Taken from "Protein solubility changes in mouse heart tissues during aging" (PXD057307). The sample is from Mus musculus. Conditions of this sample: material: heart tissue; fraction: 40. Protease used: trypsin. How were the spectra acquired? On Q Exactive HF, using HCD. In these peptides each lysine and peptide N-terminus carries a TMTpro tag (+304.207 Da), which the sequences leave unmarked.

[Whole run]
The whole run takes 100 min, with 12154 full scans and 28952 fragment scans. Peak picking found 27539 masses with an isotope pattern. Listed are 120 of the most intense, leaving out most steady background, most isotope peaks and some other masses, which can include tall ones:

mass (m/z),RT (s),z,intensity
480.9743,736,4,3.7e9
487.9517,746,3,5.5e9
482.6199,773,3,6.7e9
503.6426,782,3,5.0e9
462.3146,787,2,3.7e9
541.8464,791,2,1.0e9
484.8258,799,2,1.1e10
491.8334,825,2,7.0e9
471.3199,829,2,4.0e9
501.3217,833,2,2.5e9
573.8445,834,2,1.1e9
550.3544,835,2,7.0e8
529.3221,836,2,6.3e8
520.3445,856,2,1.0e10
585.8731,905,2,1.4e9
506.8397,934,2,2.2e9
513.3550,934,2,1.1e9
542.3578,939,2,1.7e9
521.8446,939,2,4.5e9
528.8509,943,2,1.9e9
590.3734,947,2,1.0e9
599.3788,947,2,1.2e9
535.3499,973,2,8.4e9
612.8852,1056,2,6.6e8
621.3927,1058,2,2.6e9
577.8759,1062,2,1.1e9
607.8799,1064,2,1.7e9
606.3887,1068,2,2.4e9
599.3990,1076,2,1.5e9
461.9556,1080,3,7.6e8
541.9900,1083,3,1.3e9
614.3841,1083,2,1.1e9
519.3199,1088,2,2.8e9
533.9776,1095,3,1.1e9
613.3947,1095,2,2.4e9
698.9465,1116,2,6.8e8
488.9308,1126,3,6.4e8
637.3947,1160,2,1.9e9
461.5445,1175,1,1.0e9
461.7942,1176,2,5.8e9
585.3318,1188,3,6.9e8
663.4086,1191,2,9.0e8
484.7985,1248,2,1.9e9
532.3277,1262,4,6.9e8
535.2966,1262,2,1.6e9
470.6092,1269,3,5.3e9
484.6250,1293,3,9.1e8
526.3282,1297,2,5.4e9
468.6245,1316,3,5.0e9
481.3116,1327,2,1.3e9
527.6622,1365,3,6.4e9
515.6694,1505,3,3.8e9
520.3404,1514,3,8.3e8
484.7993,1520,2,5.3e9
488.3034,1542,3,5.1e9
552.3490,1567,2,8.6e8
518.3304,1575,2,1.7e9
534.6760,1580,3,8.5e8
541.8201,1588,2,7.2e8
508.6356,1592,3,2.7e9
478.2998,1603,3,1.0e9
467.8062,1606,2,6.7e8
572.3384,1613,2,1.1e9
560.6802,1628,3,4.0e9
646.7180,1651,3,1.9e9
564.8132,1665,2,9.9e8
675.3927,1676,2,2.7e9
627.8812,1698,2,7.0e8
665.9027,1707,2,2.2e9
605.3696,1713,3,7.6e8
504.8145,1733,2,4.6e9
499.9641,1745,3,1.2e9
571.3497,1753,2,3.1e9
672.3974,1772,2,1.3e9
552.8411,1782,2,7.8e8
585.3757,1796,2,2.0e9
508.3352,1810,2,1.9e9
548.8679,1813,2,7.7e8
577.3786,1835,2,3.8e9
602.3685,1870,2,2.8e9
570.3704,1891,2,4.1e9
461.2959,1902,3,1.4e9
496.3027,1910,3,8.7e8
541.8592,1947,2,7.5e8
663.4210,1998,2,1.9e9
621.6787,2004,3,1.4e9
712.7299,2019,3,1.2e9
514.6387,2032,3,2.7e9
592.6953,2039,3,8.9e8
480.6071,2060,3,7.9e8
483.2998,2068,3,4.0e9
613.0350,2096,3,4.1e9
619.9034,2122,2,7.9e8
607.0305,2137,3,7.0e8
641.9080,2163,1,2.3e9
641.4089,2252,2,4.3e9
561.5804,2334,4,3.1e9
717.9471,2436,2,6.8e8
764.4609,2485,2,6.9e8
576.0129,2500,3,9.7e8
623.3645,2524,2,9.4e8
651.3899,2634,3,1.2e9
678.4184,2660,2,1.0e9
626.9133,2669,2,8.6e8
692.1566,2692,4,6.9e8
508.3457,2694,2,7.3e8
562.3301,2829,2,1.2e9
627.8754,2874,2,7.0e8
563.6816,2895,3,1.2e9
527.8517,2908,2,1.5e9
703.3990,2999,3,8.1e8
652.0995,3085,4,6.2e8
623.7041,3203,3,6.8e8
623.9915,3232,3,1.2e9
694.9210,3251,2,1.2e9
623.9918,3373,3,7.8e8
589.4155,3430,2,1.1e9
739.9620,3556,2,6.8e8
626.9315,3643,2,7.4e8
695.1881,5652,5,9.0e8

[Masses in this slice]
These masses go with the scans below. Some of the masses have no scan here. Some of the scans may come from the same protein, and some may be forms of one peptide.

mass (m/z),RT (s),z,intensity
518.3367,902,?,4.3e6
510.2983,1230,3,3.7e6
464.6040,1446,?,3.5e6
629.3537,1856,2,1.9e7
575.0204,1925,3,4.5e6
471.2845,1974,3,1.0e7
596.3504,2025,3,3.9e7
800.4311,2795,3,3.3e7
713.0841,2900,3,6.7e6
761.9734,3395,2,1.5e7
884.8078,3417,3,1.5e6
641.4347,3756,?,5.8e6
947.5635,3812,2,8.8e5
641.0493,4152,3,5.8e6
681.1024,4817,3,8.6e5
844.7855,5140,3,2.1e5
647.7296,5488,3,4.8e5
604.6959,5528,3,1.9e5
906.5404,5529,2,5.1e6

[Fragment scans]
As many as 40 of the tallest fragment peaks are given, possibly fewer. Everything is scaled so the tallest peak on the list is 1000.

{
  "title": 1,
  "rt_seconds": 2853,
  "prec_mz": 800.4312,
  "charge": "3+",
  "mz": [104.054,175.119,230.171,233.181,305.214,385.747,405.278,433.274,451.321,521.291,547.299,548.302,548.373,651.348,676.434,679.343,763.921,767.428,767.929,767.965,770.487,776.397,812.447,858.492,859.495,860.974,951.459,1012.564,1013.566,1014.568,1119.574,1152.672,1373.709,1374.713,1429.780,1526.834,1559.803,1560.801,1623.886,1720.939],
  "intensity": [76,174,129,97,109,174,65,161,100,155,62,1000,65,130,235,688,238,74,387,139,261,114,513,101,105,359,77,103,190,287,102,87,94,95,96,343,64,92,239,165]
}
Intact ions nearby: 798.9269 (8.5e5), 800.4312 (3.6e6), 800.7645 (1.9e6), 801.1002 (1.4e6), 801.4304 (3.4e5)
Peak labels: 175.119 is y1 +R; 770.487 is y3 +YK; 385.747 is y3^2+; 1152.672 is y7; 1429.780 is y10 +GGY; 1526.834 is y11 +P; 763.921 is y11^2+; 1623.886 is y12 +P; 812.447 is y12^2+; 1720.939 is y13 +P; 860.974 is y13^2+; 433.274 is b1 +Q; 548.302 is b2 +D; 679.343 is b3 +M; 776.397 is b4 +P; 405.278 is a1; 651.348 is a3; 104.054 is Imm-M; 305.214 is cleaved tag
Proposed sequence: QDMPPPGGYGPIDYKR
Conf.: 99%
Next best: n/a
Source protein: NADH dehydrogenase [ubiquinone] 1 alpha subcomplex subunit 13 (Ndufa13, Q9ERS2)

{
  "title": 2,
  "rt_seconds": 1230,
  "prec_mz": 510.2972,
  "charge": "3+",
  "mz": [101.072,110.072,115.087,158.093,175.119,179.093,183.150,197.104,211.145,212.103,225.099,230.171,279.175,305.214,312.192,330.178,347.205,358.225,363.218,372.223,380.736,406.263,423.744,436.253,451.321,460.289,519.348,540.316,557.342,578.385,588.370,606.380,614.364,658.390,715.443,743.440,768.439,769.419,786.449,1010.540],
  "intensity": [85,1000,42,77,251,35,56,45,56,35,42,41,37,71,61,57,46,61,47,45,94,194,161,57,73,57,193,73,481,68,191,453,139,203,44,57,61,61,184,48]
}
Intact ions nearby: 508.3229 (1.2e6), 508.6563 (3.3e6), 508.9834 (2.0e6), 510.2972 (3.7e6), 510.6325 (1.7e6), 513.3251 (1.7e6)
Peak labels: 175.119 is y1 +R; 347.205 is y3 +TA; 460.289 is y4 +L; 557.342 is y5 +P; 279.175 is y5^2+; 658.390 is y6 +T; 786.449 is y7 +Q; 1010.540 is y9 +SH; 406.263 is b1 +T; 519.348 is b2 +L; 606.380 is b3 +S; 743.440 is b4 +H; 372.223 is b4^2+; 436.253 is b5^2+ +Q; 158.093 is y1-NH3; 330.178 is y3-NH3; 540.316 is y5-NH3; 768.439 is y7-H2O; 769.419 is y7-NH3; 588.370 is b3-H2O; 363.218 is b4-H2O^2+; 578.385 is a3; 715.443 is a4; 183.150 is internal PL-CO; 197.104 is internal SH-CO; 211.145 is internal PL; 225.099 is internal SH; 312.192 is internal TPL; 101.072 is Imm-Q; 110.072 is Imm-H; 305.214 is cleaved tag
Proposed sequence: TLSHQTPLTAR
Conf.: 99%
Next best: n/a
Source protein: Ras-like protein family member 12 (Rasl12, Q08AT1)

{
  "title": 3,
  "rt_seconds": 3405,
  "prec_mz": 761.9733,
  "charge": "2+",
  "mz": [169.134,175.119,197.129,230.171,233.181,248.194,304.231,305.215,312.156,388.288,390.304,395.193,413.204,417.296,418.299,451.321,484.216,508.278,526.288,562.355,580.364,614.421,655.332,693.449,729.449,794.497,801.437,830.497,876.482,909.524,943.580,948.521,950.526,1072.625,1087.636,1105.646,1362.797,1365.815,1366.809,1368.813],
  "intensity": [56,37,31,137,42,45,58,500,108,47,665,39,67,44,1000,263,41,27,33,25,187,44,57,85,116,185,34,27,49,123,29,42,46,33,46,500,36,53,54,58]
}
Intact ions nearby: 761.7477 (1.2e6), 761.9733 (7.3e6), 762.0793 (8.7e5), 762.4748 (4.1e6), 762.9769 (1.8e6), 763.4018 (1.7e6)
Peak labels: 451.321 is y1 +K; 580.364 is y2 +E; 693.449 is y3 +L; 794.497 is y4 +T; 909.524 is y5 +D; 1105.646 is y7 +PV; 418.299 is b1 +I; 614.421 is b3 +PV; 729.449 is b4 +D; 830.497 is b5 +T; 943.580 is b6 +L; 1072.625 is b7 +E; 562.355 is y2-H2O; 1087.636 is y7-H2O; 390.304 is a1; 169.134 is internal PV-CO; 197.129 is internal PV; 312.156 is internal PVD; 413.204 is internal PVDT; 526.288 is internal PVDTL; 655.332 is internal PVDTLE; 305.215 is cleaved tag
Proposed sequence: IPVDTLEK
Conf.: 99%
Next best: n/a
Source protein: Complex I assembly factor ACAD9, mitochondrial (Acad9, Q8JZN5)

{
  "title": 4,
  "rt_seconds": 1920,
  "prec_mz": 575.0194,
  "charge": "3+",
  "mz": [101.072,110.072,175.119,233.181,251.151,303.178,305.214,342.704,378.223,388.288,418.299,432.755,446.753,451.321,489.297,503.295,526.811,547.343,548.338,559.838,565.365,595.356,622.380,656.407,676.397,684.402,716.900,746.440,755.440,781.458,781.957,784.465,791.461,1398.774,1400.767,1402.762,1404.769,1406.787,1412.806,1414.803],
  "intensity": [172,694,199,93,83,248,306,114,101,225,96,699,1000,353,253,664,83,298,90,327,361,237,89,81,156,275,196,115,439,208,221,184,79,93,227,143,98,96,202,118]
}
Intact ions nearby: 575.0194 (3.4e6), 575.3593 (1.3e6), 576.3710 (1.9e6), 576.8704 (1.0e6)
Peak labels: 175.119 is y1 +R; 303.178 is y2 +Q; 418.299 is b1 +L; 547.343 is b2 +E; 746.440 is b4 +AQ; 101.072 is Imm-Q; 305.214 is cleaved tag
Proposed sequence: LEAQLKEQR
Conf.: 90%
Next best: n/a
Source protein: Disheveled-associated activator of morphogenesis 1 (Daam1, Q8BPM0)

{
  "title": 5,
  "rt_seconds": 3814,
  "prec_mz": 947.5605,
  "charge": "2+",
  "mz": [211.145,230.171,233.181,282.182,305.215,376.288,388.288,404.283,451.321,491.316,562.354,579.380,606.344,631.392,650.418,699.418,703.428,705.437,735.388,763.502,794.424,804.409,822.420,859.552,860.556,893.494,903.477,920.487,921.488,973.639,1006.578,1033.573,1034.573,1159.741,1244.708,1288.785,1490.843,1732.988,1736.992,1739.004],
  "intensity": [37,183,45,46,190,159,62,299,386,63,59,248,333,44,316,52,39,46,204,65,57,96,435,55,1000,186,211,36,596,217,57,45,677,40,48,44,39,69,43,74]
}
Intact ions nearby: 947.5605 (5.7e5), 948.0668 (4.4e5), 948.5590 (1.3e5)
Peak labels: 451.321 is y1 +K; 579.380 is y2 +Q; 650.418 is y3 +A; 763.502 is y4 +L; 860.556 is y5 +P; 973.639 is y6 +L; 1159.741 is y8 +SV; 1288.785 is y9 +E; 1490.843 is y11 +SD; 404.283 is b1 +V; 491.316 is b2 +S; 606.344 is b3 +D; 735.388 is b4 +E; 822.420 is b5 +S; 921.488 is b6 +V; 1034.573 is b7 +L; 1244.708 is b9 +PL; 562.354 is y2-NH3; 804.409 is b5-H2O; 903.477 is b6-H2O; 376.288 is a1; 794.424 is a5; 893.494 is a6; 1006.578 is a7; 211.145 is internal LP; 282.182 is internal PLA; 305.215 is cleaved tag
Proposed sequence: VSDESVLPLAQK
Conf.: 99%
Next best: n/a
Source protein: Apoptotic chromatin condensation inducer in the nucleus (Acin1, Q9JIX8)

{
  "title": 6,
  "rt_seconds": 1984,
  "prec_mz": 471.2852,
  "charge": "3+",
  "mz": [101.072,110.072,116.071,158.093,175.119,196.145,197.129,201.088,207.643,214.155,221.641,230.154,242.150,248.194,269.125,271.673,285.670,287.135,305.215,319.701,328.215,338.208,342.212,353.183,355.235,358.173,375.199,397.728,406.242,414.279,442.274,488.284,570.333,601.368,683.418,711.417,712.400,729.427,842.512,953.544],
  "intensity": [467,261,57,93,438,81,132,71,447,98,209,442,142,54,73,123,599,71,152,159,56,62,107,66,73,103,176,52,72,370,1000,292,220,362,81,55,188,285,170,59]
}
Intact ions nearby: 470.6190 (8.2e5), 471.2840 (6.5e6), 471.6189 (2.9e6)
Peak labels: 175.119 is y1 +R; 375.199 is y3 +AE; 488.284 is y4 +L; 601.368 is y5 +L; 729.427 is y6 +Q; 842.512 is y7 +L; 442.274 is b1 +H; 221.641 is b1^2+; 570.333 is b2 +Q; 285.670 is b2^2+; 683.418 is b3 +L; 342.212 is b3^2+; 406.242 is b4^2+ +Q; 158.093 is y1-NH3; 287.135 is y2-NH3; 358.173 is y3-NH3; 711.417 is y6-H2O; 712.400 is y6-NH3; 953.544 is y8-NH3; 397.728 is b4-NH3^2+; 414.279 is a1; 201.088 is internal AE; 214.155 is internal QL-CO; 242.150 is internal QL; 355.235 is internal LQL; 101.072 is Imm-Q; 110.072 is Imm-H; 305.215 is cleaved tag
Proposed sequence: HQLQLLAER
Conf.: 99%
Next best: n/a
Source protein: Glutamine--tRNA ligase (Qars1, Q8BML9)

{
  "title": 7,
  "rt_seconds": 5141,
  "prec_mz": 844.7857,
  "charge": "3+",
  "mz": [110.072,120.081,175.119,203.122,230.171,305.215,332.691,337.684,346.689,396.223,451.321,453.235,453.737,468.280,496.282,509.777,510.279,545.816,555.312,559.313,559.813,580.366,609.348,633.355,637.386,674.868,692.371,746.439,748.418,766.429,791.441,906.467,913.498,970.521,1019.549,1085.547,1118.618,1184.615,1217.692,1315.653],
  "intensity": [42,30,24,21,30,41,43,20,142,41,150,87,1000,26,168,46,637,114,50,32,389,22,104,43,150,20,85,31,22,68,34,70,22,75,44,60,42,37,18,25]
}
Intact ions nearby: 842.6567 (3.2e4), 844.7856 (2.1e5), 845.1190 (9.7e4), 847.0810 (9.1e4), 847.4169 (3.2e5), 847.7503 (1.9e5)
Peak labels: 451.321 is y1 +K; 580.366 is y2 +E; 637.386 is y3 +G; 766.429 is y4 +E; 913.498 is y5 +F; 970.521 is y6 +G; 1085.547 is y7 +D; 1184.615 is y8 +V; 1315.653 is y9 +M; 468.280 is b1 +Y; 555.312 is b2 +S; 692.371 is b3 +H; 346.689 is b3^2+; 791.441 is b4 +V; 396.223 is b4^2+; 906.467 is b5 +D; 453.737 is b5^2+; 1019.549 is b6 +L; 510.279 is b6^2+; 1118.618 is b7 +V; 559.813 is b7^2+; 1217.692 is b8 +V; 609.348 is b8^2+; 674.868 is b9^2+ +M; 748.418 is y4-H2O; 337.684 is b3-H2O^2+; 110.072 is Imm-H; 120.081 is Imm-F; 305.215 is cleaved tag
Proposed sequence: YSHVDLVVMVDGFEGEK
Conf.: 99%
Next best: n/a
Source protein: Serine--tRNA ligase, cytoplasmic (Sars1, P26638)

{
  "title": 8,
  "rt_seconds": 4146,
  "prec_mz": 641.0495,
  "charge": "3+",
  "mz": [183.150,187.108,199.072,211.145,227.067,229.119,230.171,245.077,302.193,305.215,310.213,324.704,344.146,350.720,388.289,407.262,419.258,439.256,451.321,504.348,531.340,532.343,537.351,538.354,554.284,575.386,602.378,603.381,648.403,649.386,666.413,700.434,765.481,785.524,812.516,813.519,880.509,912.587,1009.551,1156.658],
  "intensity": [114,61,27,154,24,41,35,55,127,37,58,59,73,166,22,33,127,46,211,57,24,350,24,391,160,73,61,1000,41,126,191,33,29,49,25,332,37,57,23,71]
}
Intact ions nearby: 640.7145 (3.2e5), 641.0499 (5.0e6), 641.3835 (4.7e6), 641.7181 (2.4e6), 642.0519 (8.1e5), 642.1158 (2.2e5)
Peak labels: 451.321 is y1 +K; 538.354 is y2 +S; 666.413 is y3 +Q; 765.481 is y4 +V; 880.509 is y5 +D; 1009.551 is y6 +E; 419.258 is b1 +N; 532.343 is b2 +L; 603.381 is b3 +A; 700.434 is b4 +P; 813.519 is b5 +L; 912.587 is b6 +V; 1156.658 is b8 +ED; 648.403 is y3-H2O; 649.386 is y3-NH3; 324.704 is y3-H2O^2+; 504.348 is a2; 575.386 is a3; 785.524 is a5; 183.150 is internal PL-CO; 211.145 is internal PL; 227.067 is internal ED-H2O; 229.119 is internal VE; 245.077 is internal ED; 310.213 is internal PLV; 344.146 is internal VED; 439.256 is internal PLVE; 554.284 is internal PLVED; 305.215 is cleaved tag
Proposed sequence: NLAPLVEDVQSK
Conf.: 99%
Next best: n/a
Source protein: Apolipoprotein A-IV (Apoa4, P06728)

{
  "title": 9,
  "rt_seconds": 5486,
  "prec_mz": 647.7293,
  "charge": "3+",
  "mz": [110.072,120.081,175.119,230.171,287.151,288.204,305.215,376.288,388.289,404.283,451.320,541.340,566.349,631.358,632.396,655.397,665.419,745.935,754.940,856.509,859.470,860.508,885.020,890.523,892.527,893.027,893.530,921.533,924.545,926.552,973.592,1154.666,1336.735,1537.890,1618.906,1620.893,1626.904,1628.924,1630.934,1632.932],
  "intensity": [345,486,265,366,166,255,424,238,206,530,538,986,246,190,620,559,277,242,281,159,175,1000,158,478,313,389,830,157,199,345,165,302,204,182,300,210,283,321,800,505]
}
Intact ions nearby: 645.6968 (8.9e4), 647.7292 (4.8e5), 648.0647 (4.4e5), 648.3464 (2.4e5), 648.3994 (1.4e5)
Peak labels: 451.320 is y1 +K; 566.349 is y2 +D; 665.419 is y3 +V; 541.340 is y6^2+ +LFR; 655.397 is y8^2+ +LD; 1537.890 is y10 +LD; 404.283 is b1 +V; 632.396 is b3 +LD; 860.508 is b5 +LD; 973.592 is b6 +L; 745.935 is b10^2+; 376.288 is a1; 120.081 is Imm-F; 305.215 is cleaved tag
Proposed sequence: VLDLDLFRVDK
Conf.: 99%
Next best: n/a
Source protein: Serine--tRNA ligase, cytoplasmic (Sars1, P26638)

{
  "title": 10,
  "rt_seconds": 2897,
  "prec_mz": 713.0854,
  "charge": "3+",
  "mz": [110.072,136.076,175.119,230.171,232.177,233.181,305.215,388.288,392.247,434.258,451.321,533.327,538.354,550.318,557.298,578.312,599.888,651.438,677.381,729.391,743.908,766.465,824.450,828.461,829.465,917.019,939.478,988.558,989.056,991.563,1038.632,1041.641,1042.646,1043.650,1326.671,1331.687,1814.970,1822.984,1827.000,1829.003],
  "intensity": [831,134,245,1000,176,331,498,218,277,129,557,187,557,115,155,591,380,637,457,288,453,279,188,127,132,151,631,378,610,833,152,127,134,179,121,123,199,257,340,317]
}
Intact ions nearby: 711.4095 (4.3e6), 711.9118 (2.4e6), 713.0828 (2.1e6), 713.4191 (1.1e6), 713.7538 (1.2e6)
Peak labels: 451.321 is y1 +K; 538.354 is y2 +S; 651.438 is y3 +L; 766.465 is y4 +D; 599.888 is y5^2+ +K; 392.247 is b1 +S; 578.312 is b3 +GE; 677.381 is b4 +V; 824.450 is b5 +F; 939.478 is b6 +D; 743.908 is b8^2+ +KD; 550.318 is a3; 305.215 is cleaved tag
Proposed sequence: SGEVFDKDLSK
Conf.: 99%
Next best: n/a
Source protein: Disheveled-associated activator of morphogenesis 1 (Daam1, Q8BPM0) (or a close relative)

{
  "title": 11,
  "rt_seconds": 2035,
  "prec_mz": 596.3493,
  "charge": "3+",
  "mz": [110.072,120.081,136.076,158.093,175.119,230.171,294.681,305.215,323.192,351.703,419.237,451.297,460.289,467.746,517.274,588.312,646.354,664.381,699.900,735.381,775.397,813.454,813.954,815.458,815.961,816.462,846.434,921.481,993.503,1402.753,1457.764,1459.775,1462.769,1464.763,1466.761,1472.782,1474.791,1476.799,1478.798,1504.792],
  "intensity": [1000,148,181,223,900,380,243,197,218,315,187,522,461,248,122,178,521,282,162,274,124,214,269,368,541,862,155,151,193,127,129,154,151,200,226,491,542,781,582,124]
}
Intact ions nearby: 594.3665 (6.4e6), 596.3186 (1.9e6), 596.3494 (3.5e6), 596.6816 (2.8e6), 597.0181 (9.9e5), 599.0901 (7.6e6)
Peak labels: 175.119 is y1 +R; 460.289 is y4 +ATL; 646.354 is y6 +GE; 775.397 is y7 +E; 846.434 is y8 +A; 993.503 is y9 +F; 664.381 is b7^2+; 699.900 is b8^2+ +A; 158.093 is y1-NH3; 120.081 is Imm-F; 305.215 is cleaved tag
Proposed sequence: GKFAEGEATLR
Conf.: 99%
Next best: n/a
Source protein: Glutamine--tRNA ligase (Qars1, Q8BML9)

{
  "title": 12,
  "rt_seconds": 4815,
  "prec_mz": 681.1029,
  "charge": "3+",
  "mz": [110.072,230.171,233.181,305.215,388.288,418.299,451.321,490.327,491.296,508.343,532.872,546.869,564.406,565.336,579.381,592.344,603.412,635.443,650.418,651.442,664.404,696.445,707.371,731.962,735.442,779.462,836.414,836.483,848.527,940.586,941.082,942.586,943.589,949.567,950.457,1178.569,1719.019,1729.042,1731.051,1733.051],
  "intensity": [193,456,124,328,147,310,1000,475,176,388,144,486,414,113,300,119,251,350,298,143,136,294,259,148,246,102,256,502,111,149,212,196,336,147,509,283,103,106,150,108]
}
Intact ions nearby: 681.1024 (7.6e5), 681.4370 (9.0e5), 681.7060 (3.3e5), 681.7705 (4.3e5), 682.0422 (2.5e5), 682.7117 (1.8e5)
Peak labels: 451.321 is y1 +K; 508.343 is y2 +G; 579.381 is y3 +A; 650.418 is y4 +A; 779.462 is y5 +E; 836.483 is y6 +G; 949.567 is y7 +I; 418.299 is b1 +L; 490.327 is b3^2+ +KE; 546.869 is b4^2+ +L; 603.412 is b5^2+ +I; 696.445 is b7^2+ +GE; 731.962 is b8^2+ +A; 305.215 is cleaved tag
Proposed sequence: LKELIGEAAGK
Conf.: 99%
Next best: n/a
Source protein: Argininosuccinate lyase (Asl, Q91YI0)

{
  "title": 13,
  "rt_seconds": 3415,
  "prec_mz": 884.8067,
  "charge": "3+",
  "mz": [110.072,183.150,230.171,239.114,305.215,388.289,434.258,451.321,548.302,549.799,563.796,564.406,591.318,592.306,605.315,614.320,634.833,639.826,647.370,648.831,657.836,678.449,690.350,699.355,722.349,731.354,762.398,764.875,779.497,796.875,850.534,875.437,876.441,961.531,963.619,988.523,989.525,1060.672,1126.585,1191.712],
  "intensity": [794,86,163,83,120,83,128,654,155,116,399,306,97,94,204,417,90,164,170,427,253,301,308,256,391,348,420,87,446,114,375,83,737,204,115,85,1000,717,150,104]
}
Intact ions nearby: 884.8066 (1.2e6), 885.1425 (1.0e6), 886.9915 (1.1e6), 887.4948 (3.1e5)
Peak labels: 451.321 is y1 +K; 564.406 is y2 +L; 678.449 is y3 +N; 779.497 is y4 +T; 850.534 is y5 +A; 963.619 is y6 +L; 1060.672 is y7 +P; 1191.712 is y8 +M; 434.258 is b1 +E; 548.302 is b2 +N; 647.370 is b3 +V; 762.398 is b4 +D; 876.441 is b5 +N; 989.525 is b6 +L; 1126.585 is b7 +H; 563.796 is b7^2+; 614.320 is b8^2+ +T; 657.836 is b9^2+ +S; 731.354 is b10^2+ +M[+15.9949]; 796.875 is b11^2+ +M; 605.315 is b8-H2O^2+; 648.831 is b9-H2O^2+; 722.349 is b10-H2O^2+; 961.531 is a6; 239.114 is internal HT; 110.072 is Imm-H; 305.215 is cleaved tag
Proposed sequence: ENVDNLHTSM[+15.9949]MPLATNLK
Conf.: 98%
Next best: n/a
Source protein: Apolipoprotein A-IV (Apoa4, P06728)

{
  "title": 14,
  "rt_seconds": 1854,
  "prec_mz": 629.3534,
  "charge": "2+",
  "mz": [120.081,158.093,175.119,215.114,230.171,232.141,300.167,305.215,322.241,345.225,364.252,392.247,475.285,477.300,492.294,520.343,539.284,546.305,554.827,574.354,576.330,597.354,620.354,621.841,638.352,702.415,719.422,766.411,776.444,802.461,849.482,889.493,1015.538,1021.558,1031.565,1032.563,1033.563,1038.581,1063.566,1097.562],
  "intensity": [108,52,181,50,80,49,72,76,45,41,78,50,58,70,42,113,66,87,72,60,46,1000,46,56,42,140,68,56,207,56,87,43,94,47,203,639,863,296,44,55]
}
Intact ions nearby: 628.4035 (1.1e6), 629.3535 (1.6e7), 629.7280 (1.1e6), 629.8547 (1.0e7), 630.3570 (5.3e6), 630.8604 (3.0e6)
Peak labels: 175.119 is y1 +R; 232.141 is y2 +G; 345.225 is y3 +I; 492.294 is y4 +F; 620.354 is y5 +Q; 719.422 is y6 +V; 392.247 is b1 +S; 539.284 is b2 +M[+15.9949]; 638.352 is b3 +V; 766.411 is b4 +Q; 158.093 is y1-NH3; 215.114 is y2-NH3; 802.461 is y7-CH4SO; 475.285 is b2-CH4SO; 574.354 is b3-CH4SO; 702.415 is b4-CH4SO; 849.482 is b5-CH4SO; 364.252 is a1; 597.354 is precursor-CH4SO^2+; 120.081 is Imm-F; 305.215 is cleaved tag
Proposed sequence: SM[+15.9949]VQFIGR
Conf.: 99%
Next best: n/a
Source protein: Mitochondrial carrier homolog 2 (Mtch2, Q791V5)

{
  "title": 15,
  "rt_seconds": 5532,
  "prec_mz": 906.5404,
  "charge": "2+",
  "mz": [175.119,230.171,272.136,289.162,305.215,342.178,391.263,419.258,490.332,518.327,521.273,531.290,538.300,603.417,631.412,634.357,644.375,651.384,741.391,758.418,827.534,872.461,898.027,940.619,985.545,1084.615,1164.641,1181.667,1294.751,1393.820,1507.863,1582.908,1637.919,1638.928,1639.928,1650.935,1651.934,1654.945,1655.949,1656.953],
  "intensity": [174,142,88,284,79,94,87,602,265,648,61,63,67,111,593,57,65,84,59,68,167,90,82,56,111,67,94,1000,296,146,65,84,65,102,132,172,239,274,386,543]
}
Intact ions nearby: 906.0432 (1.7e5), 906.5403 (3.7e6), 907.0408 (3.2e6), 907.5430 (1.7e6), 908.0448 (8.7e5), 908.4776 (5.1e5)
Peak labels: 175.119 is y1 +R; 289.162 is y2 +N; 531.290 is y4 +LE; 644.375 is y5 +L; 758.418 is y6 +N; 872.461 is y7 +N; 985.545 is y8 +L; 1084.615 is y9 +V; 1181.667 is y10 +P; 1294.751 is y11 +L; 1393.820 is y12 +V; 419.258 is b1 +N; 518.327 is b2 +V; 631.412 is b3 +L; 827.534 is b5 +PV; 940.619 is b6 +L; 272.136 is y2-NH3; 741.391 is y6-NH3; 1164.641 is y10-NH3; 391.263 is a1; 490.332 is a2; 603.417 is a3; 898.027 is precursor-NH3^2+; 342.178 is internal LNN; 538.300 is internal PVLNN; 651.384 is internal PVLNNL; 305.215 is cleaved tag
Proposed sequence: NVLPVLNNLLENR
Conf.: 99%
Next best: n/a
Source protein: von Willebrand factor A domain-containing protein 8 (Vwa8, Q8CC88)

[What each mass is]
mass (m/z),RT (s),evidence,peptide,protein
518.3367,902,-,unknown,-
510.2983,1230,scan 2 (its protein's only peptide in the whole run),TLSHQTPLTAR,Rasl12 (rests on one peptide)
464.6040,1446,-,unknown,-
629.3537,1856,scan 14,SM[+15.9949]VQFIGR,Mtch2
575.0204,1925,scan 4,LEAQLKEQR,Daam1
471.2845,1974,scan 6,HQLQLLAER,Qars1
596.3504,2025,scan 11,GKFAEGEATLR,Qars1
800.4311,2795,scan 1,QDMPPPGGYGPIDYKR,Ndufa13
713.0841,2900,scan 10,SGEVFDKDLSK,Daam1 (or a close relative)
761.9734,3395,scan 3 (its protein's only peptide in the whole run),IPVDTLEK,Acad9 (rests on one peptide)
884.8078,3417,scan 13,ENVDNLHTSM[+15.9949]MPLATNLK,Apoa4
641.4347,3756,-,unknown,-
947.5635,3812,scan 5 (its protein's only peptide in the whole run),VSDESVLPLAQK,Acin1 (rests on one peptide)
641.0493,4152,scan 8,NLAPLVEDVQSK,Apoa4
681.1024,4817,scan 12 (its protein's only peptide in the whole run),LKELIGEAAGK,Asl (rests on one peptide)
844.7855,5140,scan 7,YSHVDLVVMVDGFEGEK,Sars1
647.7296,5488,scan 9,VLDLDLFRVDK,Sars1
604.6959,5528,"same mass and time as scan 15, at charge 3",NVLPVLNNLLENR,Vwa8
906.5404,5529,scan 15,NVLPVLNNLLENR,Vwa8

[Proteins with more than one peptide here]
- Scans 4 and 10: 2 peptides of Disheveled-associated activator of morphogenesis 1 (Daam1, Q8BPM0). These scans cover residues 1005-1013 and 1041-1051 of its 1077 residues. 1 of the peptides could also come from a close relative.
- Scans 6 and 11: 2 peptides of Glutamine--tRNA ligase (Qars1, Q8BML9). These scans cover residues 133-141 and 393-403 of its 775 residues.
- Scans 7 and 9: 2 peptides of Serine--tRNA ligase, cytoplasmic (Sars1, P26638). These scans cover residues 2-12 and 168-184 of its 512 residues.
- Scans 8 and 13: 2 peptides of Apolipoprotein A-IV (Apoa4, P06728). These scans cover residues 170-187 and 266-277 of its 395 residues.